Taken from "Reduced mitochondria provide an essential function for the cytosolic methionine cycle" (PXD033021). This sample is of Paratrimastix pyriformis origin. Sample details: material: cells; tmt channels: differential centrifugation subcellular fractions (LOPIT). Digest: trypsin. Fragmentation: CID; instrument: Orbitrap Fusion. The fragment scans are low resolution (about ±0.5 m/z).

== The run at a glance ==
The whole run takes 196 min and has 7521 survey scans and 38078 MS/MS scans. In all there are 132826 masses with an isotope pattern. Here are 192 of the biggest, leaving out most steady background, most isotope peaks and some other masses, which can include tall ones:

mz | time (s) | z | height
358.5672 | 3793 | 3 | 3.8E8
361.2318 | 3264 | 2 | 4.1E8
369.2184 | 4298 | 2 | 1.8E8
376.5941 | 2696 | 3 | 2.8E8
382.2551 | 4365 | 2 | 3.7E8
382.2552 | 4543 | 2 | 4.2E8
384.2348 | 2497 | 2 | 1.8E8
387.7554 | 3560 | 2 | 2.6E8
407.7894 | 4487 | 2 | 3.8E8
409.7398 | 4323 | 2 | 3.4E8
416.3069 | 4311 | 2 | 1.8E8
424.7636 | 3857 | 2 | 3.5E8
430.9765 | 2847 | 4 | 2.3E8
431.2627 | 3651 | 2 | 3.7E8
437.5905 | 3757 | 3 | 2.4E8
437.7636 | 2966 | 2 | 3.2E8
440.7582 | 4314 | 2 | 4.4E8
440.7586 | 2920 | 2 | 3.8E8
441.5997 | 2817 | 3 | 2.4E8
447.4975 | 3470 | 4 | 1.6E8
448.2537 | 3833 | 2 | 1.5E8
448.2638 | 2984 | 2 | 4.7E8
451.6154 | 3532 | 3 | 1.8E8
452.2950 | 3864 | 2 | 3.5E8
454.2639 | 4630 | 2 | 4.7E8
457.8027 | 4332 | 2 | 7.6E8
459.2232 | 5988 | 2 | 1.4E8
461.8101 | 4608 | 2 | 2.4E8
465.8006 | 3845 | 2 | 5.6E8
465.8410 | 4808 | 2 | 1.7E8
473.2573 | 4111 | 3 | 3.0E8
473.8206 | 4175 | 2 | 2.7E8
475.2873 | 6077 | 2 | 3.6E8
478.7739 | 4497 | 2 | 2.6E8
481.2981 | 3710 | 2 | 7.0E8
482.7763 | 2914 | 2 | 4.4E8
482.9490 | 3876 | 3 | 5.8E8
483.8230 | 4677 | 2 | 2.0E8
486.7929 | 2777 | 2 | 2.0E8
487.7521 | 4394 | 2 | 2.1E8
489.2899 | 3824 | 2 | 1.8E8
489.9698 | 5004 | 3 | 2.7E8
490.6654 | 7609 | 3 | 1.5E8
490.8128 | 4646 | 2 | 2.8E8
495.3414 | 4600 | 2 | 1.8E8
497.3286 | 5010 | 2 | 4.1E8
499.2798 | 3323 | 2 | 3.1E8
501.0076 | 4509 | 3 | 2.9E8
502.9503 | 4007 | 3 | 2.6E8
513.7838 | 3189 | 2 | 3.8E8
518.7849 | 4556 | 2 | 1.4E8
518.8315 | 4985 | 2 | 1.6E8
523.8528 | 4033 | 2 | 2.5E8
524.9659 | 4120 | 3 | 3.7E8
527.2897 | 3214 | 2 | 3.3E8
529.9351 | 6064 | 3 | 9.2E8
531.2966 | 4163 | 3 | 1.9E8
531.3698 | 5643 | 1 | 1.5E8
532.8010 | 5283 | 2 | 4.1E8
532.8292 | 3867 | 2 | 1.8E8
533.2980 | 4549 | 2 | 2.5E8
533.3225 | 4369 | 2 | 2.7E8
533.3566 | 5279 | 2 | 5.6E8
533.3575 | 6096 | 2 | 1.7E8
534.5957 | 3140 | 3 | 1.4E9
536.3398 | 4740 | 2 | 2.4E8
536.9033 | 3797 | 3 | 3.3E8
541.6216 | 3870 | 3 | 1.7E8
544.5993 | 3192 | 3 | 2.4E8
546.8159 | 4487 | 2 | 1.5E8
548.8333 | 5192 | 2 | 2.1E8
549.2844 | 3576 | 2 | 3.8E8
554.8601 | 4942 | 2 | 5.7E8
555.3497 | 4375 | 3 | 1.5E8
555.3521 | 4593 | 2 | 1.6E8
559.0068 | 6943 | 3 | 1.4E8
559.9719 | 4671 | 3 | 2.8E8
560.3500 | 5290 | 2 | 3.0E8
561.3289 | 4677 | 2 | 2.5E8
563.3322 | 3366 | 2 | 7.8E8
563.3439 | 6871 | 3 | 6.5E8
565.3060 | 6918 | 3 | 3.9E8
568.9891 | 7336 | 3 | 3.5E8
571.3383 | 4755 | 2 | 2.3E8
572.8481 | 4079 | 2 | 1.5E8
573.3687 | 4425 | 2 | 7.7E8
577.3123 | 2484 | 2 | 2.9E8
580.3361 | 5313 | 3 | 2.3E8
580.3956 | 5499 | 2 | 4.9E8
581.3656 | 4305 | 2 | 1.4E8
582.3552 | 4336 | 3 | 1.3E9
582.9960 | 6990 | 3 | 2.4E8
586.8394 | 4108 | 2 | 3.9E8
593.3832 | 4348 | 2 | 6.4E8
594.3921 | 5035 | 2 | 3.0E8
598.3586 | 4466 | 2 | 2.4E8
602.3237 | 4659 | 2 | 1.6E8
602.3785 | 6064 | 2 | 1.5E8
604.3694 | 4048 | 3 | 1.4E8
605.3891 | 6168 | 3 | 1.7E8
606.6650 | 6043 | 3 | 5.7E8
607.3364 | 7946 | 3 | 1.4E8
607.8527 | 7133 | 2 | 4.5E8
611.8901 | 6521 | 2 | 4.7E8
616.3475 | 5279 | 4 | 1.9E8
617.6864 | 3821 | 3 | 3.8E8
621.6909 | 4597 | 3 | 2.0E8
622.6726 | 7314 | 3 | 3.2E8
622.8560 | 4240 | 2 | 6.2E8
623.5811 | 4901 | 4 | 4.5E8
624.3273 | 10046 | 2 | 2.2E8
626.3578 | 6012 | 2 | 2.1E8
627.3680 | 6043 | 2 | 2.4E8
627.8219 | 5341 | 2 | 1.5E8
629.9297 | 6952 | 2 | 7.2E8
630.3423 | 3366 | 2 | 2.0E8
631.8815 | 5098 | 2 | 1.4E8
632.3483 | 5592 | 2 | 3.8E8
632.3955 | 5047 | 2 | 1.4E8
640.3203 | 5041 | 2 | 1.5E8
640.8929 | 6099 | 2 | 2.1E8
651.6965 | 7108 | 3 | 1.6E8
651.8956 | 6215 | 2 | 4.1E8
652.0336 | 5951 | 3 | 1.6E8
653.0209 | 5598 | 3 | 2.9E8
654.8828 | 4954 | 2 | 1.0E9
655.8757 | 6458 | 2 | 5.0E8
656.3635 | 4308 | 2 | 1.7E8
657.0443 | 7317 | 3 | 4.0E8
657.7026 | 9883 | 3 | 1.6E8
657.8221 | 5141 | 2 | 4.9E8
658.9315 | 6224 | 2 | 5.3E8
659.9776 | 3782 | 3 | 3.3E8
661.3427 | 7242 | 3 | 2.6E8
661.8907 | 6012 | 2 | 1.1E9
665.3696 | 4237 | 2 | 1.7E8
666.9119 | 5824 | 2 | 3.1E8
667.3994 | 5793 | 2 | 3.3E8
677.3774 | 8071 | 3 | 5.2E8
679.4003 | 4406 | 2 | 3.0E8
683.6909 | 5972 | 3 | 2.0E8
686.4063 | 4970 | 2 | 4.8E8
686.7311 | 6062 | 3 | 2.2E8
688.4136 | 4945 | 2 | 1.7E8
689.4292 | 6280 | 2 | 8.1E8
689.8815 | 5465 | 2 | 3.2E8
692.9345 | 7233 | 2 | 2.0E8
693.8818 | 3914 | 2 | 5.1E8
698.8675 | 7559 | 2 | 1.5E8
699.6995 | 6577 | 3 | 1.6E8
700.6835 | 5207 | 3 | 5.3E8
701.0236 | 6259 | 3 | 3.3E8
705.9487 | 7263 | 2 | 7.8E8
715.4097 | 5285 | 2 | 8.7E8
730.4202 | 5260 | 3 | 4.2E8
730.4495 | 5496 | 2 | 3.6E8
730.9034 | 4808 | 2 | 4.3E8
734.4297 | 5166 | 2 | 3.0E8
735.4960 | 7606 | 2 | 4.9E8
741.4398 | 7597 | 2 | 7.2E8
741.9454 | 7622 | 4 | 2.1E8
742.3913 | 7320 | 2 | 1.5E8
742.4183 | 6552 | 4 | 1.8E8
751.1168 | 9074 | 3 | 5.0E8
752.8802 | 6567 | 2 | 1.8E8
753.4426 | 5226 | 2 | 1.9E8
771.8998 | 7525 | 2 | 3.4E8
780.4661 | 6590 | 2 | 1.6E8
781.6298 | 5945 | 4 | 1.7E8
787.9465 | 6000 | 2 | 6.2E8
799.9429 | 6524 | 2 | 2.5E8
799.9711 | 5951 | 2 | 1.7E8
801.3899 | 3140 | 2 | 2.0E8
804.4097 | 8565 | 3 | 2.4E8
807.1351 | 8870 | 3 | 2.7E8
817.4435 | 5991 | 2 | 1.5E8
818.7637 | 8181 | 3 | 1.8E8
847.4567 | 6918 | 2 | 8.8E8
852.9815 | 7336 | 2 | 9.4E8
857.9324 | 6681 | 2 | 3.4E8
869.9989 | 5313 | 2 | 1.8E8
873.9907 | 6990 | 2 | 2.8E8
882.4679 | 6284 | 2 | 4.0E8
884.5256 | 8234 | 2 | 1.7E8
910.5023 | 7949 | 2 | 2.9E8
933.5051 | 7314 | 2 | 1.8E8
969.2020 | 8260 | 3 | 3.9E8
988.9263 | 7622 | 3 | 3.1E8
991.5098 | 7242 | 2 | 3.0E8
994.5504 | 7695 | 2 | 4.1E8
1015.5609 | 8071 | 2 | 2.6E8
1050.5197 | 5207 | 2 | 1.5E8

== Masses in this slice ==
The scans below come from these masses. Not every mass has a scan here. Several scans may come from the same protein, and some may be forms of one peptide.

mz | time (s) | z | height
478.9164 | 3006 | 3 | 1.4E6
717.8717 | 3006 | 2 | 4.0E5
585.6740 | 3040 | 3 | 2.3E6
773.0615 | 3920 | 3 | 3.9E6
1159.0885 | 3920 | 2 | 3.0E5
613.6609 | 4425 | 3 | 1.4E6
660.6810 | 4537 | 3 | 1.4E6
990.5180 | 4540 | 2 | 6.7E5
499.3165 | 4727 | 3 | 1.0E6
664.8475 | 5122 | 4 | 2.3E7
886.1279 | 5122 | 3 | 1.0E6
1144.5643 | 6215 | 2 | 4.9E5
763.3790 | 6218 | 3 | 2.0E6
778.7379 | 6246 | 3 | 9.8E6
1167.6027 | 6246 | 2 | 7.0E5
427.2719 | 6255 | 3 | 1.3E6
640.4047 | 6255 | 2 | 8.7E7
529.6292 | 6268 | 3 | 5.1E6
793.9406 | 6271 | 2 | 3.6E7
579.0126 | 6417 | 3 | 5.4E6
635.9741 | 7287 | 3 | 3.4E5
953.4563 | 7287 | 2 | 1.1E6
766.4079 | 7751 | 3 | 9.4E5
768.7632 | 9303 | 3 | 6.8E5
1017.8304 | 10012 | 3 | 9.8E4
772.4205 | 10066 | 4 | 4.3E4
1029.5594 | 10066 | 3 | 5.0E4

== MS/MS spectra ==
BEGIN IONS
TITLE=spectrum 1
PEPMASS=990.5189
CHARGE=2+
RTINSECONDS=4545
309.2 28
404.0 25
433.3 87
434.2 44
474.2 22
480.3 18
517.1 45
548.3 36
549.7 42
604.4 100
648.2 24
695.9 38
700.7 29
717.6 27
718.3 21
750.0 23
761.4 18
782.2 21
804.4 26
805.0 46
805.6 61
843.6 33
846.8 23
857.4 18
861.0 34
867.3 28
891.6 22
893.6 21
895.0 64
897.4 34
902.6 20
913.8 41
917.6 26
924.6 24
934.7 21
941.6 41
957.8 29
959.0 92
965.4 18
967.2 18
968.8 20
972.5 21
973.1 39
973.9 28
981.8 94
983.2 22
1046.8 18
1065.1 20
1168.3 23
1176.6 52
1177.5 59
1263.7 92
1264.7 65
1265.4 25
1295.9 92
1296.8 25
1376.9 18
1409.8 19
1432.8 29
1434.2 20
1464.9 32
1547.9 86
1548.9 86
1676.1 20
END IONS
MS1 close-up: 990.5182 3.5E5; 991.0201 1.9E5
What each peak is: 433.3 y2 +GK[+229.1629], 548.3 y3 +D, 965.4 y7, 1176.6 y9 +PN, 1263.7 y10 +S, 1376.9 y11 +I, 604.4 b4, 717.6 b5 +I, 804.4 b6 +S, 1432.8 b12, 474.2 y7-H2O 2+, 981.8 precursor-H2O 2+, 1264.7 y10 13C
Sequence: [+229.1629]-SSISISPNSQSDDGK[+229.1629]
Chance of being right: 99%
Next best: none found

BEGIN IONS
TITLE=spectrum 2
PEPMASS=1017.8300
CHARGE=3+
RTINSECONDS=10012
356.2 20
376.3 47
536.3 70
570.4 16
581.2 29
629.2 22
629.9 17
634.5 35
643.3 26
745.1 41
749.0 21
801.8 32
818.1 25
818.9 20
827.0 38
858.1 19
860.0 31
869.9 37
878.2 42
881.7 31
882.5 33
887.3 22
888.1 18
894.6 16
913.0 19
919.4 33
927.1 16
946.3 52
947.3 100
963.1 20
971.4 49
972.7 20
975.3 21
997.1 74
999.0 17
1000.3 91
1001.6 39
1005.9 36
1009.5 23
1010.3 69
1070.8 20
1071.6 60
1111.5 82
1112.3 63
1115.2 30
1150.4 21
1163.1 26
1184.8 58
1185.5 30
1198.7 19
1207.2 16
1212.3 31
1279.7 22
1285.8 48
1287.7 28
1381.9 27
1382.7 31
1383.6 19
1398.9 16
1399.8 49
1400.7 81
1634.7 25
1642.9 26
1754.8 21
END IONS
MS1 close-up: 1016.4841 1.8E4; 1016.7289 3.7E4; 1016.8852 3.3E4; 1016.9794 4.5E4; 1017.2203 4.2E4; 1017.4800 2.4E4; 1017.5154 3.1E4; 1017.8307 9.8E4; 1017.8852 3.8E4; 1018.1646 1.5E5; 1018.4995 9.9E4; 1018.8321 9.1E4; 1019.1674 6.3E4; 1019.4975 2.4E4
What each peak is: 581.2 y5, 1010.3 y9, 1111.5 y10 +T, 827.0 y14 2+, 887.3 b5, 1071.6 b7 +LA, 1184.8 b8 +L, 1285.8 b9 +T, 1399.8 b10 +N, 749.0 b11 2+ +P, 1754.8 b13 +EE, 878.2 b13 2+, 971.4 b14 2+ +W, 1279.7 y11-H2O, 818.1 y14-H2O 2+, 1381.9 b10-H2O
Sequence: [+229.1629]-NWEEVLALTNPEEWTPNAM[+15.9949]YAATR
Chance of being right: 90%
Next best: none found

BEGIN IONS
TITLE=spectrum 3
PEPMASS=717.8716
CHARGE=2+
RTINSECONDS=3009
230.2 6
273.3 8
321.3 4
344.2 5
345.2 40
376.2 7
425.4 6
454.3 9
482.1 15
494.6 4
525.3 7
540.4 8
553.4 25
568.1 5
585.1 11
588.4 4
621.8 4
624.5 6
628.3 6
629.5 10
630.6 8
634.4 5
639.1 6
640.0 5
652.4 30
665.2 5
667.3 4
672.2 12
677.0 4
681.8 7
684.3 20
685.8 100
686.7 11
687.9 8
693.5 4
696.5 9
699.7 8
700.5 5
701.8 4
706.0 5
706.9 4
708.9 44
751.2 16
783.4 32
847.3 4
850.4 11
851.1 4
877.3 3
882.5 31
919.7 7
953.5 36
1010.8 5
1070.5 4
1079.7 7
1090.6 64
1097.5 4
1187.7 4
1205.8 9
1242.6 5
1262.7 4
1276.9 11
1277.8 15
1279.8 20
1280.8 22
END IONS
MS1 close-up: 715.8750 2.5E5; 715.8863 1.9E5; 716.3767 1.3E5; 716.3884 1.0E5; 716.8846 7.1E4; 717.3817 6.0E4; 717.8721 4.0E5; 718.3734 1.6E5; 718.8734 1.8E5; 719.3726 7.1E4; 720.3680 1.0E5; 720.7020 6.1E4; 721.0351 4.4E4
What each peak is: 425.4 y3 +SYR, 585.1 y4 +C[+57.0215], 684.3 y5 +V, 783.4 y6 +V, 882.5 y7 +V, 953.5 y8 +A, 1090.6 y9 +H, 345.2 b1 +[+229.1629]-D, 482.1 b2 +H, 553.4 b3 +A, 652.4 b4 +V, 850.4 b6 +VV, 1097.5 b8 +C[+57.0215]S, 568.1 y4-NH3, 667.3 y5-NH3, 634.4 b4-H2O, 540.4 b8-H2O 2+, 1242.6 b9-H2O, 454.3 a2, 525.3 a3, 624.5 a4, 708.9 precursor-H2O 2+
Sequence: [+229.1629]-DHAVVVC[+57.0215]SYR
Chance of being right: 99%
Next best: none found

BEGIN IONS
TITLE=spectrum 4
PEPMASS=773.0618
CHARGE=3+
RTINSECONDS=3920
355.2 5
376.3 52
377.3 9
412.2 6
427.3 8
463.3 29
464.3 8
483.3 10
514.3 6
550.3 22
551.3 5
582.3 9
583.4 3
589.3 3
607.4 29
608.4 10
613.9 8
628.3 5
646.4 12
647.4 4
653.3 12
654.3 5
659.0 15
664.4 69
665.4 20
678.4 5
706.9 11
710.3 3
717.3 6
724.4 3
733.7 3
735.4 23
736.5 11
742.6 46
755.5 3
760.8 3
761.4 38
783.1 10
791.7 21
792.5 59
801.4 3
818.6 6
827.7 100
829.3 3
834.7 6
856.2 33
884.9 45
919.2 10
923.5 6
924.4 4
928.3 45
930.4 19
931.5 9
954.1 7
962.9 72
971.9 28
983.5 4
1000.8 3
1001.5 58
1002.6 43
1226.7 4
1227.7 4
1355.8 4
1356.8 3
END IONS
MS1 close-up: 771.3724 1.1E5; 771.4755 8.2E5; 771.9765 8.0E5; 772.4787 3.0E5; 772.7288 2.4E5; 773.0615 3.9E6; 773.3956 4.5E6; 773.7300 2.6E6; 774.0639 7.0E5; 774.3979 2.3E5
What each peak is: 376.3 y1 +K[+229.1629], 463.3 y2 +S, 550.3 y3 +S, 607.4 y4 +G, 664.4 y5 +G, 735.4 y6 +A, 582.3 y11 2+, 659.0 y13 2+ +PG, 801.4 b5, 930.4 b6 +E, 1001.5 b7 +A, 1226.7 b10 +PGA, 613.9 b10 2+, 1355.8 b11 +E, 678.4 b11 2+, 706.9 b12 2+ +G, 742.6 b13 2+ +A, 827.7 b15 2+ +VA, 856.2 b16 2+ +G, 884.9 b17 2+ +G, 928.3 b18 2+ +S, 589.3 y4-H2O, 646.4 y5-H2O, 717.3 y6-H2O, 983.5 b7-H2O, 783.1 b14-H2O 2+, 818.6 b15-H2O 2+, 919.2 b18-H2O 2+, 377.3 y1 13C, 464.3 y2 13C, 551.3 y3 13C, 608.4 y4 13C, 665.4 y5 13C, 736.5 y6 13C, 931.5 b6 13C, 1002.6 b7 13C, 1356.8 b11 13C
Sequence: [+229.1629]-QQDEAEAPGAEGAVAGGSSK[+229.1629]
Chance of being right: 99%
Next best: none found

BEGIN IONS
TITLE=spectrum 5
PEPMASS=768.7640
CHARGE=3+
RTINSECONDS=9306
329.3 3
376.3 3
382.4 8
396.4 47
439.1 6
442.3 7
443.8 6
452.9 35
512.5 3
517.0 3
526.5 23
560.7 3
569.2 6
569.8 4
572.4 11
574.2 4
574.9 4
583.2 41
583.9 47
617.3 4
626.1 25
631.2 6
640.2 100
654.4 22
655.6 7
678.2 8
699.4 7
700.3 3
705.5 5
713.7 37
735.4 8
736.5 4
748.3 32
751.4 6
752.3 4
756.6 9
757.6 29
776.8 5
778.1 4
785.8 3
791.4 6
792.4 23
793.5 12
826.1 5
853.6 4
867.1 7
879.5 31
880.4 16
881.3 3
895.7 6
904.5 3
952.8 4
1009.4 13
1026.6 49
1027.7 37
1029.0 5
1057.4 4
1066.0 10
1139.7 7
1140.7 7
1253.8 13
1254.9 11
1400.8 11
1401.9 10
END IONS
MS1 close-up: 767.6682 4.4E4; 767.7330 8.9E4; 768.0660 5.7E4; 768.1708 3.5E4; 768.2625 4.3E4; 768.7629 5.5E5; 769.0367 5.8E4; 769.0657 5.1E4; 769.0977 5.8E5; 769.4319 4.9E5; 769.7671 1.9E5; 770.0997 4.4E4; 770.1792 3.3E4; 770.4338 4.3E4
What each peak is: 572.4 y5, 735.4 y6 +Y, 792.4 y7 +G, 879.5 y8 +S, 1026.6 y9 +F, 1139.7 y10 +I, 1253.8 y11 +N, 1400.8 y12 +F, 757.6 y13 2+ +L, 826.1 y14 2+ +H, 329.3 b1 +[+229.1629]-V, 442.3 b2 +I, 654.4 b4 +PD, 791.4 b5 +H, 396.4 b5 2+, 904.5 b6 +L, 452.9 b6 2+, 526.5 b7 2+ +F, 583.2 b8 2+ +N, 640.2 b9 2+ +I, 713.7 b10 2+ +F, 867.1 b13 2+ +SGY, 895.7 b14 2+ +G, 1009.4 b16 2+ +NI, 1066.0 b17 2+ +I, 736.5 y6 13C, 793.5 y7 13C, 880.4 y8 13C, 1027.7 y9 13C, 1254.9 y11 13C, 1401.9 y12 13C
Sequence: [+229.1629]-VIPDHLFNIFSGYGNIIR
Chance of being right: 99%
Next best: none found

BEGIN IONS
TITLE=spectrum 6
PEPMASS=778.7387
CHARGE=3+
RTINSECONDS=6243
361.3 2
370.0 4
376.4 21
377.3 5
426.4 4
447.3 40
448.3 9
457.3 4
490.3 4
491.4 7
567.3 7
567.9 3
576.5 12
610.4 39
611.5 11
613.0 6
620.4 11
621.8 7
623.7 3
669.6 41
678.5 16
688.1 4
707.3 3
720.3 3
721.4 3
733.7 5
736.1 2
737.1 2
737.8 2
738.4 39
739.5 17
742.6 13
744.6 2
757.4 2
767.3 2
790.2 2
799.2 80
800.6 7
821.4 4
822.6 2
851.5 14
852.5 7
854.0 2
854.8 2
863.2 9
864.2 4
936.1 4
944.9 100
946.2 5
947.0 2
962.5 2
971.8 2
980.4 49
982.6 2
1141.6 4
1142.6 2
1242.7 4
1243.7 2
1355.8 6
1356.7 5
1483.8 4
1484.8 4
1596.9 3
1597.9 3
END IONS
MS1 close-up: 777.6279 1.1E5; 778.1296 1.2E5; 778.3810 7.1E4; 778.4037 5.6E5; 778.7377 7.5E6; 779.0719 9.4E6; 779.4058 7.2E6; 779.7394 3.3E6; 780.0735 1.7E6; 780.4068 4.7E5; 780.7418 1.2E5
What each peak is: 376.4 y1 +K[+229.1629], 447.3 y2 +A, 610.4 y3 +Y, 738.4 y4 +Q, 851.5 y5 +I, 426.4 y5 2+, 490.3 y6 2+ +Q, 757.4 y10 2+, 457.3 b2 +[+229.1629]-NI, 620.4 b3 +Y, 707.3 b4 +S, 821.4 b5 +N, 1141.6 b7 +C[+57.0215]C[+57.0215], 621.8 b8 2+ +T, 1355.8 b9 +L, 678.5 b9 2+, 1483.8 b10 +Q, 742.6 b10 2+, 1596.9 b11 +I, 799.2 b11 2+, 863.2 b12 2+ +Q, 944.9 b13 2+ +Y, 980.4 b14 2+ +A, 720.3 y4-H2O, 669.6 b9-H2O 2+, 377.3 y1 13C, 448.3 y2 13C, 611.5 y3 13C, 739.5 y4 13C, 852.5 y5 13C, 1142.6 b7 13C, 1356.7 b9 13C, 1484.8 b10 13C, 1597.9 b11 13C
Sequence: [+229.1629]-NIYSNC[+57.0215]C[+57.0215]TLQIQYAK[+229.1629]
Chance of being right: 99%
Next best: none found

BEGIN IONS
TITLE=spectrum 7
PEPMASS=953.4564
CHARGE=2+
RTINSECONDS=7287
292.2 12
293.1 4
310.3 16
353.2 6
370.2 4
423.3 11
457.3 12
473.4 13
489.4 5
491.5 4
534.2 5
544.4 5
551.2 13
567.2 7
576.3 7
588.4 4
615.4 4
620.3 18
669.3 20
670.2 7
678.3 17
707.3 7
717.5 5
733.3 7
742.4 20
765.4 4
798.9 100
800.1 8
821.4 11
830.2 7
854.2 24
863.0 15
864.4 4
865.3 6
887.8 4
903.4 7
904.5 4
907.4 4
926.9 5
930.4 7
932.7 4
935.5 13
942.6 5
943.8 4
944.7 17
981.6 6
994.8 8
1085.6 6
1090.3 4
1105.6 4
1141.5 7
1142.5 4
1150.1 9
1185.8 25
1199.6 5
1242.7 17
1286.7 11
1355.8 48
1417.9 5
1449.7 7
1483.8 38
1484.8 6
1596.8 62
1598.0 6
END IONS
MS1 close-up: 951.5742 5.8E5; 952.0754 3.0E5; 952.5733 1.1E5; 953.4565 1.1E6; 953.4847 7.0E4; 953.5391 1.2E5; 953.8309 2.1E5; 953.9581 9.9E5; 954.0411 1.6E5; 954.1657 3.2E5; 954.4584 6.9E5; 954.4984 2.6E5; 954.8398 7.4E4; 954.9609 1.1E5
Against scan 6, this peptide measures about 428.30 Da lighter. Shared peaks include scan 6's b2, b3, b4, b5, b7, b9, b10 and b11. Shifted by that mass: scan 6's y4 to 310.3 (y2 here), y5 to 423.3 (y3 here).
What each peak is: 310.3 y2 +QY, 423.3 y3 +I, 551.2 y4 +Q, 765.4 y6 +TL, 1085.6 y8 +C[+57.0215]C[+57.0215], 1199.6 y9 +N, 1286.7 y10 +S, 1449.7 y11 +Y, 457.3 b2 +[+229.1629]-NI, 620.3 b3 +Y, 707.3 b4 +S, 821.4 b5 +N, 981.6 b6 +C[+57.0215], 1141.5 b7 +C[+57.0215], 1242.7 b8 +T, 1355.8 b9 +L, 1483.8 b10 +Q, 1596.8 b11 +I, 292.2 y2-H2O, 534.2 y4-NH3, 907.4 y7-H2O, 944.7 precursor-H2O 2+, 1142.5 b7 13C, 1484.8 b10 13C, 1598.0 b11 13C
Sequence: [+229.1629]-NIYSNC[+57.0215]C[+57.0215]TLQIQY
Chance of being right: 99%
Next best: none found

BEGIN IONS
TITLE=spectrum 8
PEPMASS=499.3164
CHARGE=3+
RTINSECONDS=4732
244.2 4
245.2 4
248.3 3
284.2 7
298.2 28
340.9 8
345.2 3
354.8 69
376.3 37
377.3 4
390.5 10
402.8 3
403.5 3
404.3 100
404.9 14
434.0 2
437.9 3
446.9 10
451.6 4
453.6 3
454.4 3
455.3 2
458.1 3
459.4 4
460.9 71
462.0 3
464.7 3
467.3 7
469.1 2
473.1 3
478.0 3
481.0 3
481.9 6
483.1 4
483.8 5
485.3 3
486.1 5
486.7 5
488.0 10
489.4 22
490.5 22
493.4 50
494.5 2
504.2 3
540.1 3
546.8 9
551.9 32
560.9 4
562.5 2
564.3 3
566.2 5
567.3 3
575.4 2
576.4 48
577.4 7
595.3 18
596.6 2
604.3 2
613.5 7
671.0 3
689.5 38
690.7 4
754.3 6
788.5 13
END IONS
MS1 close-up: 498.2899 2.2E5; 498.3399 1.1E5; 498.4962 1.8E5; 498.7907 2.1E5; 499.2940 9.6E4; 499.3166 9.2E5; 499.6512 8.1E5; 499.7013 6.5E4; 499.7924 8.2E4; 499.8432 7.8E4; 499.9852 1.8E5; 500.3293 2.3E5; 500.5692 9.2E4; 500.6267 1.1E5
What each peak is: 376.3 y1 +K[+229.1629], 489.4 y2 +I, 576.4 y3 +S, 689.5 y4 +L, 788.5 y5 +V, 595.3 b4, 298.2 b4 2+, 354.8 b5 2+ +L, 404.3 b6 2+ +V, 460.9 b7 2+ +L, 551.9 b9-H2O 2+, 493.4 precursor-H2O 3+, 377.3 y1 13C, 577.4 y3 13C
Sequence: [+229.1629]-NGGHLVLSIK[+229.1629]
Chance of being right: 99%
Next best: none found

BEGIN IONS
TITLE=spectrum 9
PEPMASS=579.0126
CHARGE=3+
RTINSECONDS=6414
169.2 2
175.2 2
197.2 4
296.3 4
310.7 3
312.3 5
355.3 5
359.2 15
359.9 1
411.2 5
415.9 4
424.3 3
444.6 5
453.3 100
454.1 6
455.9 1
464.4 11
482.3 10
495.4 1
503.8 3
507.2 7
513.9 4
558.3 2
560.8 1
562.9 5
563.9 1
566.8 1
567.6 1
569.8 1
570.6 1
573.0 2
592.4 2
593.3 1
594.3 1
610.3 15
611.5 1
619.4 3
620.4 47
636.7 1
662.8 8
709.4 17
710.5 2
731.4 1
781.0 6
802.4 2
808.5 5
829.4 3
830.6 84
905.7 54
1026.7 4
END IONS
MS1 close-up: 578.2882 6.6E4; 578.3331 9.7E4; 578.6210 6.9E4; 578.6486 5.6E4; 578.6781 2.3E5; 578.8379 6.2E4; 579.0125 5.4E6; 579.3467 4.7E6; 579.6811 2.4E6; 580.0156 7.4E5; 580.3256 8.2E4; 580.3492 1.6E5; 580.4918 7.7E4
What each peak is: 312.3 y2 +HR, 411.2 y3 +V, 482.3 y4 +A, 610.3 y5 +Q, 709.4 y6 +V, 355.3 y6 2+, 808.5 y7 +V, 905.7 y8 +P, 453.3 y8 2+, 507.2 b2 +[+229.1629]-YN, 620.4 b3 +L, 359.2 b4 2+ +P, 830.6 b5 +I, 1026.7 b7 +PV, 513.9 b7 2+, 662.8 b10 2+ +VQA, 781.0 b12 2+ +VH, 464.4 b6 2+ or y4-H2O, 611.5 y5 13C, 710.5 y6 13C
Sequence: [+229.1629]-YNLPIPVVQAVHR
Chance of being right: 99%
Next best: none found

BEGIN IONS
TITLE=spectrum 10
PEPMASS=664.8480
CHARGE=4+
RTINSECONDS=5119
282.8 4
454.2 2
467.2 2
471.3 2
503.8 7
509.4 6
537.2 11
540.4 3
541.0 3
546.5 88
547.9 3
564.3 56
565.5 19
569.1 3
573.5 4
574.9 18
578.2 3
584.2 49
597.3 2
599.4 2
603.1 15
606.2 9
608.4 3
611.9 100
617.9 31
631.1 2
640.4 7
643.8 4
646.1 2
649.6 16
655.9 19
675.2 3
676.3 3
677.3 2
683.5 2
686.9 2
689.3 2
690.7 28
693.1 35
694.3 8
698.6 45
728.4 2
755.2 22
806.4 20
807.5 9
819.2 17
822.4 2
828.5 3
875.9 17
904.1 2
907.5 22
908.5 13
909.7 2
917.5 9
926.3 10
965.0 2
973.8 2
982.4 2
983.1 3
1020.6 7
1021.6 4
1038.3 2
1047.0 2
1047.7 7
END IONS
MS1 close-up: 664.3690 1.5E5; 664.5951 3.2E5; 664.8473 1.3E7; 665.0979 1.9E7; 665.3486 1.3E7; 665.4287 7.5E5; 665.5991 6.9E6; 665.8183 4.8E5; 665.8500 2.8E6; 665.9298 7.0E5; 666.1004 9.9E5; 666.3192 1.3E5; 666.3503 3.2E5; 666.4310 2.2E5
What each peak is: 467.2 y3 +YER, 564.3 y4 +P, 282.8 y4 2+, 693.1 y5 +E, 806.4 y6 +L, 907.5 y7 +T, 574.9 y9 2+ +QL, 471.3 b2 +[+229.1629]-LQ, 599.4 b3 +Q, 728.4 b4 +E, 573.5 b7 2+ +NFR, 690.7 b9 2+ +PH, 755.2 b10 2+ +E, 819.2 b11 2+ +Q, 546.5 b11 3+, 875.9 b12 2+ +L, 584.2 b12 3+, 926.3 b13 2+ +T, 617.9 b13 3+, 1047.0 b15 2+ +LE, 698.6 b15 3+, 675.2 y5-H2O, 565.5 y4 13C, 807.5 y6 13C, 908.5 y7 13C
Sequence: [+229.1629]-LQQENFRPHEQLTLEPYER
Chance of being right: 99%
Next best: none found

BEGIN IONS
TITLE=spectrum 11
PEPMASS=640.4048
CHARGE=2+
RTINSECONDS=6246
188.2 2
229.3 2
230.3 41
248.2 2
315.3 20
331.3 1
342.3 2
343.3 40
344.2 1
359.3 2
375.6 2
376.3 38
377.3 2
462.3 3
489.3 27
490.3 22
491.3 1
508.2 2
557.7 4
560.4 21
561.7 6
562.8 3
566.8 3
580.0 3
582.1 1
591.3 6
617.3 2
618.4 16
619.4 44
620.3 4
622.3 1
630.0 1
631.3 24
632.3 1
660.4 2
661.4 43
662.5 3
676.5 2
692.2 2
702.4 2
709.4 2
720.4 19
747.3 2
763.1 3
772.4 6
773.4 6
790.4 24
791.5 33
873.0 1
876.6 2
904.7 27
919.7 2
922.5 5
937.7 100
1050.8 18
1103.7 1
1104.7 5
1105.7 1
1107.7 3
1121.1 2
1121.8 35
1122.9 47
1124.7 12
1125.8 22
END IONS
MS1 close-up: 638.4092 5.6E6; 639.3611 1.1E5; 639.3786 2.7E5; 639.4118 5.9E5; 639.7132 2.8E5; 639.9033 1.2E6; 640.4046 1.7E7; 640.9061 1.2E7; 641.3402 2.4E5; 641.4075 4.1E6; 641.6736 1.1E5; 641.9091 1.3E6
What each peak is: 376.3 y1 +K[+229.1629], 489.3 y2 +I, 560.4 y3 +A, 661.4 y4 +T, 790.4 y5 +E, 937.7 y6 +F, 343.3 b1 +[+229.1629]-I, 490.3 b2 +F, 619.4 b3 +E, 720.4 b4 +T, 791.5 b5 +A, 904.7 b6 +I, 359.3 y1-NH3, 772.4 y5-H2O, 702.4 b4-H2O, 315.3 a1, 462.3 a2, 591.3 a3, 876.6 a6, 631.3 precursor-H2O 2+, 377.3 y1 13C, 491.3 b2 13C, 620.3 b3 13C, 662.5 y4 13C
Sequence: [+229.1629]-IFETAIK[+229.1629]
Chance of being right: 99%
Next best: none found

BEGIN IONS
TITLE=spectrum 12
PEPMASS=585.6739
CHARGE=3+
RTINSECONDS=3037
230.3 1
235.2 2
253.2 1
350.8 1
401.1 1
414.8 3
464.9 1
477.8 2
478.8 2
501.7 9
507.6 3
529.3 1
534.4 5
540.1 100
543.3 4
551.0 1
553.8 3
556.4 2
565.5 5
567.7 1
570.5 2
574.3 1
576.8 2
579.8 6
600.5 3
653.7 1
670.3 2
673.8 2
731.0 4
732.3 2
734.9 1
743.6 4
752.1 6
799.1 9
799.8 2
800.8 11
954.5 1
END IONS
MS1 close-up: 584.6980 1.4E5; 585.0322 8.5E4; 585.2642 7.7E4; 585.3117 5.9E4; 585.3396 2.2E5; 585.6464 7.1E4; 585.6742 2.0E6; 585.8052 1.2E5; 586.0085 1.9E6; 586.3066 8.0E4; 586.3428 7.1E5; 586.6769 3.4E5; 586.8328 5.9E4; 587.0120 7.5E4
What each peak is: 556.4 y4, 799.1 y6 +EN, 414.8 b3 2+ +[+229.1629]-K[+229.1629]LQ, 478.8 b4 2+ +Q, 543.3 b5 2+ +E, 600.5 b6 2+ +N, 673.8 b7 2+ +F, 752.1 b8 2+ +R, 501.7 b8 3+, 800.8 b9 2+ +P, 579.8 precursor-H2O 3+
Sequence: [+229.1629]-K[+229.1629]LQQENFRPH
Chance of being right: 99%
Next best: none found

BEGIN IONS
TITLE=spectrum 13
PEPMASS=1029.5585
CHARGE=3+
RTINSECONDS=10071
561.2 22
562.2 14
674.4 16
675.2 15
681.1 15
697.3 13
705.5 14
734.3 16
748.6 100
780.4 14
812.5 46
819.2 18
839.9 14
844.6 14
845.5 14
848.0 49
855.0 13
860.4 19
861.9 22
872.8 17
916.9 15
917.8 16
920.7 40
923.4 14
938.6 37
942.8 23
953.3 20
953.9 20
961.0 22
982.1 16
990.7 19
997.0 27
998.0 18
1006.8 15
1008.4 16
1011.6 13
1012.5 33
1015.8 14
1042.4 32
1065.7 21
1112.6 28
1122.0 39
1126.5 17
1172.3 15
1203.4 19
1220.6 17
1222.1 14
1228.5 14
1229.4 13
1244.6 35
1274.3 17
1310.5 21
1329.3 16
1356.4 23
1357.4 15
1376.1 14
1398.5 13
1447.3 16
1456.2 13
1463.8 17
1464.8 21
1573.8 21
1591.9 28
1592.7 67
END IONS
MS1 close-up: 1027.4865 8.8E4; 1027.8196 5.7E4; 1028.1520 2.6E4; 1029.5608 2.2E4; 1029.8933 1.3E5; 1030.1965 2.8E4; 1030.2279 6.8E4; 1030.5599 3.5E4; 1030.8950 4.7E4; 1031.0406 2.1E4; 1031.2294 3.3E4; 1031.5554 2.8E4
What each peak is: 674.4 y4, 844.6 y6 +VA, 748.6 y12 2+, 812.5 y13 2+ +Q, 848.0 y14 2+ +A, 990.7 y17 2+ +ADV, 697.3 b13 2+, 1463.8 b14 +A, 1591.9 b15 +Q, 1065.7 b20 2+, 1122.0 b21 2+ +I, 1356.4 b26 2+
Sequence: MLVGMVDTIFADVAQPNQAQIVAINAK[+229.1629]
Chance of being right: 90%
Next best: none found

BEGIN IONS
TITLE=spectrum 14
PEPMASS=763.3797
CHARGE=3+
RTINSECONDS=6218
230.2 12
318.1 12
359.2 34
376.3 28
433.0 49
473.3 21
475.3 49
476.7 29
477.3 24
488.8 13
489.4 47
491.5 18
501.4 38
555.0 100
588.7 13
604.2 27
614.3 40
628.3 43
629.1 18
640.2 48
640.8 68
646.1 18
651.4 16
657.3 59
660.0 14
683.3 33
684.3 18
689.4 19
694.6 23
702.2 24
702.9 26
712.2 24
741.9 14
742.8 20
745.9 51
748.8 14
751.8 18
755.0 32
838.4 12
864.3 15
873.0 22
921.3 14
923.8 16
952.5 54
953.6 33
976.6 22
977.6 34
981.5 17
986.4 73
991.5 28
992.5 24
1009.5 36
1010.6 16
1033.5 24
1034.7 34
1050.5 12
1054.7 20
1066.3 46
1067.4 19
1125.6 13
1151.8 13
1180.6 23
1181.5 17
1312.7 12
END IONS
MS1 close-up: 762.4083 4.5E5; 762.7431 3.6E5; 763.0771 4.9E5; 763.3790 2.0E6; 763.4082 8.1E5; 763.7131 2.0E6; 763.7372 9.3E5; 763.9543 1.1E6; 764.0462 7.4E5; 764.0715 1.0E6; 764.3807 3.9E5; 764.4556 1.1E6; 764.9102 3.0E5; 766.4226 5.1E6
What each peak is: 359.2 y3 +PSR, 683.3 y6 +PQV, 952.5 y9 +PTA, 640.8 y12 2+ +PTE, 873.0 y17 2+, 986.4 y19 2+ +PE, 1050.5 y20 2+ +Q, 318.1 b2 +[+42.0106]-M[+15.9949]Q, 712.2 b6, 1009.5 b9 +PTV, 604.2 b11 2+ +PT, 838.4 y8-NH3, 991.5 b9-H2O, 660.0 b12-H2O 2+, 684.3 y6 13C, 953.6 y9 13C, 1010.6 b9 13C
Sequence: [+42.0106]-M[+15.9949]QPEPAPTVPTEPTAPQVPSR
Chance of being right: 99%
Next best: none found

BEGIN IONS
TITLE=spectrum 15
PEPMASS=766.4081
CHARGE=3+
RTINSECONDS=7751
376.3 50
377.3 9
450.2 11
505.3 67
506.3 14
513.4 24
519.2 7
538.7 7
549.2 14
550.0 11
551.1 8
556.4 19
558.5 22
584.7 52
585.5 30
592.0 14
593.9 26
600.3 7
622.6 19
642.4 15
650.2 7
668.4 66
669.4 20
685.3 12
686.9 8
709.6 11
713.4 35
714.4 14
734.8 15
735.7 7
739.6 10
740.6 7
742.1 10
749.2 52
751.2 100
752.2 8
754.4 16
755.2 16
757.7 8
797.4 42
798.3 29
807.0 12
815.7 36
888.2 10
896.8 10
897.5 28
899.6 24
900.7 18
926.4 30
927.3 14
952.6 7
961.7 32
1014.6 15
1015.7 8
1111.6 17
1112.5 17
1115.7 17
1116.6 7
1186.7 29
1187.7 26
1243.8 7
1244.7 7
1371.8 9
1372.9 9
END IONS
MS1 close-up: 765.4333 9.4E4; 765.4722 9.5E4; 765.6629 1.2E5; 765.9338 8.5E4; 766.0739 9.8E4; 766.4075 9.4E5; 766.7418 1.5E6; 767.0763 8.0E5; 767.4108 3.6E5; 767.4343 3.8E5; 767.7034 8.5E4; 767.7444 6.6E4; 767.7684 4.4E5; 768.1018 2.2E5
What each peak is: 376.3 y1 +K[+229.1629], 505.3 y2 +E, 668.4 y3 +Y, 797.4 y4 +E, 926.4 y5 +E, 1111.6 y7 +GQ, 556.4 y7 2+, 592.0 y8 2+ +A, 642.4 y9 2+ +T, 513.4 b3 +[+229.1629]-VAI, 600.3 b4 +S, 713.4 b5 +L, 899.6 b6 +W, 1014.6 b7 +D, 1115.7 b8 +T, 558.5 b8 2+, 1186.7 b9 +A, 593.9 b9 2+, 1243.8 b10 +G, 622.6 b10 2+, 1371.8 b11 +Q, 751.2 b12 2+ +E, 815.7 b13 2+ +E, 896.8 b14 2+ +Y, 961.7 b15 2+ +E, 650.2 y3-H2O, 952.6 b15-H2O 2+, 377.3 y1 13C, 506.3 y2 13C, 669.4 y3 13C, 714.4 b5 13C, 927.3 y5 13C, 1015.7 b7 13C, 1116.6 b8 13C, 1187.7 b9 13C, 1372.9 b11 13C
Sequence: [+229.1629]-VAISLWDTAGQEEYEK[+229.1629]
Chance of being right: 99%
Next best: none found

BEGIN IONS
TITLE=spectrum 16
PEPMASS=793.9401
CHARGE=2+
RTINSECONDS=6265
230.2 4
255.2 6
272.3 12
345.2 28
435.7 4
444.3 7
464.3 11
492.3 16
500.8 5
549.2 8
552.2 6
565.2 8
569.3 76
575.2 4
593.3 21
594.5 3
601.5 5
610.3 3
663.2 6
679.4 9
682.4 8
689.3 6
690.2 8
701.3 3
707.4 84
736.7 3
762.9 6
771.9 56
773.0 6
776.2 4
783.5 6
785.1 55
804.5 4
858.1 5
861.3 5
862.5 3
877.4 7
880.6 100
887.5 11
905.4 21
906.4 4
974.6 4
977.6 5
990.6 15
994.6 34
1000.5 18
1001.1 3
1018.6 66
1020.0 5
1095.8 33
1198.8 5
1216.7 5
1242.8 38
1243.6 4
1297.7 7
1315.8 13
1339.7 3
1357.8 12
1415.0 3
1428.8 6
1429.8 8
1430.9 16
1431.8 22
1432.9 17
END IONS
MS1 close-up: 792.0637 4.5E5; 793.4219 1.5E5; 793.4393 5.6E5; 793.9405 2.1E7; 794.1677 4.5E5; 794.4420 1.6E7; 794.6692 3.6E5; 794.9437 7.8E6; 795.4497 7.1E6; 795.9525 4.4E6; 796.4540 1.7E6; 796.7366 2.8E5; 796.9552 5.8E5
What each peak is: 272.3 y2 +PR, 569.3 y5 +PTV, 682.4 y6 +L, 783.5 y7 +T, 880.6 y8 +P, 994.6 y9 +N, 1095.8 y10 +T, 1242.8 y11 +F, 345.2 b1 +[+229.1629]-D, 492.3 b2 +F, 593.3 b3 +T, 707.4 b4 +N, 804.5 b5 +P, 905.4 b6 +T, 1018.6 b7 +L, 1216.7 b9 +PT, 1315.8 b10 +V, 255.2 y2-NH3, 977.6 y9-NH3, 689.3 b4-H2O, 690.2 b4-NH3, 887.5 b6-H2O, 1000.5 b7-H2O, 1297.7 b10-H2O, 464.3 a2, 679.4 a4, 990.6 a7, 785.1 precursor-H2O 2+, 594.5 b3 13C, 906.4 b6 13C, 1243.6 y11 13C
Sequence: [+229.1629]-DFTNPTLPTVPR
Chance of being right: 99%
Next best: none found

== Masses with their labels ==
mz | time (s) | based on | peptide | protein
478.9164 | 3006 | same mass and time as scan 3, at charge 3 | [+229.1629]-DHAVVVC[+57.0215]SYR | rRNA 2'-O-methyltransferase fibrillarin (A0ABQ8UQ75)
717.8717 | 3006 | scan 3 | [+229.1629]-DHAVVVC[+57.0215]SYR | rRNA 2'-O-methyltransferase fibrillarin (A0ABQ8UQ75)
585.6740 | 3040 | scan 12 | [+229.1629]-K[+229.1629]LQQENFRPH | rRNA 2'-O-methyltransferase fibrillarin (A0ABQ8UQ75)
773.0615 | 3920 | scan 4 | [+229.1629]-QQDEAEAPGAEGAVAGGSSK[+229.1629] | Cell adhesion protein byn-1 (A0ABQ8U7N8)
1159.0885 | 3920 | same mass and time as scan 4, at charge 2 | [+229.1629]-QQDEAEAPGAEGAVAGGSSK[+229.1629] | Cell adhesion protein byn-1 (A0ABQ8U7N8)
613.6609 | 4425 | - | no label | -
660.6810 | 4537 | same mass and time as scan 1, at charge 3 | [+229.1629]-SSISISPNSQSDDGK[+229.1629] | Polypyrimidine tract-binding protein 3 (A0ABQ8USK8)
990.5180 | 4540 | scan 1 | [+229.1629]-SSISISPNSQSDDGK[+229.1629] | Polypyrimidine tract-binding protein 3 (A0ABQ8USK8)
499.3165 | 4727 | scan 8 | [+229.1629]-NGGHLVLSIK[+229.1629] | rRNA 2'-O-methyltransferase fibrillarin (A0ABQ8UQ75)
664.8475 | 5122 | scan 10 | [+229.1629]-LQQENFRPHEQLTLEPYER | rRNA 2'-O-methyltransferase fibrillarin (A0ABQ8UQ75)
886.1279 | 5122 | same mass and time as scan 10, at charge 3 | [+229.1629]-LQQENFRPHEQLTLEPYER | rRNA 2'-O-methyltransferase fibrillarin (A0ABQ8UQ75)
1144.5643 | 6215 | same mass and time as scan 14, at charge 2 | [+42.0106]-M[+15.9949]QPEPAPTVPTEPTAPQVPSR | Polypyrimidine tract-binding protein 3 (A0ABQ8USK8)
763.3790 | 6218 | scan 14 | [+42.0106]-M[+15.9949]QPEPAPTVPTEPTAPQVPSR | Polypyrimidine tract-binding protein 3 (A0ABQ8USK8)
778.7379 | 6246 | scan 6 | [+229.1629]-NIYSNC[+57.0215]C[+57.0215]TLQIQYAK[+229.1629] | Polypyrimidine tract-binding protein 3 (A0ABQ8USK8)
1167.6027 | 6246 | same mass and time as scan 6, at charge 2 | [+229.1629]-NIYSNC[+57.0215]C[+57.0215]TLQIQYAK[+229.1629] | Polypyrimidine tract-binding protein 3 (A0ABQ8USK8)
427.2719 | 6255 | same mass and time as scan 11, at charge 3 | [+229.1629]-IFETAIK[+229.1629] | Rho-related protein racB (A0ABQ8UFD9)
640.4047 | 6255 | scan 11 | [+229.1629]-IFETAIK[+229.1629] | Rho-related protein racB (A0ABQ8UFD9)
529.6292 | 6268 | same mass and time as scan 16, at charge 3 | [+229.1629]-DFTNPTLPTVPR | Polypyrimidine tract-binding protein 3 (A0ABQ8USK8)
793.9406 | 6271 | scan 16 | [+229.1629]-DFTNPTLPTVPR | Polypyrimidine tract-binding protein 3 (A0ABQ8USK8)
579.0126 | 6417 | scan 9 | [+229.1629]-YNLPIPVVQAVHR | Cell adhesion protein byn-1 (A0ABQ8U7N8)
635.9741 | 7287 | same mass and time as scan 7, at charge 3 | [+229.1629]-NIYSNC[+57.0215]C[+57.0215]TLQIQY | Polypyrimidine tract-binding protein 3 (A0ABQ8USK8)
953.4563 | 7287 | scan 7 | [+229.1629]-NIYSNC[+57.0215]C[+57.0215]TLQIQY | Polypyrimidine tract-binding protein 3 (A0ABQ8USK8)
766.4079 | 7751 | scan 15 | [+229.1629]-VAISLWDTAGQEEYEK[+229.1629] | Rho-related protein racB (A0ABQ8UFD9)
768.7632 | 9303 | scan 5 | [+229.1629]-VIPDHLFNIFSGYGNIIR | Polypyrimidine tract-binding protein 3 (A0ABQ8USK8)
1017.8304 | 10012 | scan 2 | [+229.1629]-NWEEVLALTNPEEWTPNAM[+15.9949]YAATR | Cell adhesion protein byn-1 (A0ABQ8U7N8)
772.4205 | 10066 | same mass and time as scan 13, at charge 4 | MLVGMVDTIFADVAQPNQAQIVAINAK[+229.1629] | rRNA 2'-O-methyltransferase fibrillarin (A0ABQ8UQ75)
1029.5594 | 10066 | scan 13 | MLVGMVDTIFADVAQPNQAQIVAINAK[+229.1629] | rRNA 2'-O-methyltransferase fibrillarin (A0ABQ8UQ75)

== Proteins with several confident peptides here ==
- Scans 1, 5, 6, 7, 14 and 16: 6 peptides of Polypyrimidine tract-binding protein 3 (PAPYR_3350, A0ABQ8USK8). These scans cover residues 1-21, 183-197, 212-223, 255-272 and 317-331 of its 1048 residues.
- Scans 2, 4 and 9: 3 peptides of Cell adhesion protein byn-1 (PAPYR_10882, A0ABQ8U7N8). These scans cover residues 189-208, 261-284 and 399-411 of its 546 residues.
- Scans 3, 8, 10, 12 and 13: 5 peptides of rRNA 2'-O-methyltransferase fibrillarin (PAPYR_3237, A0ABQ8UQ75). These scans cover residues 215-241, 246-255 and 275-304 of its 317 residues.
- Scans 11 and 15: 2 peptides of Rho-related protein racB (PAPYR_7074, A0ABQ8UFD9). These scans cover residues 54-69 and 159-165 of its 181 residues.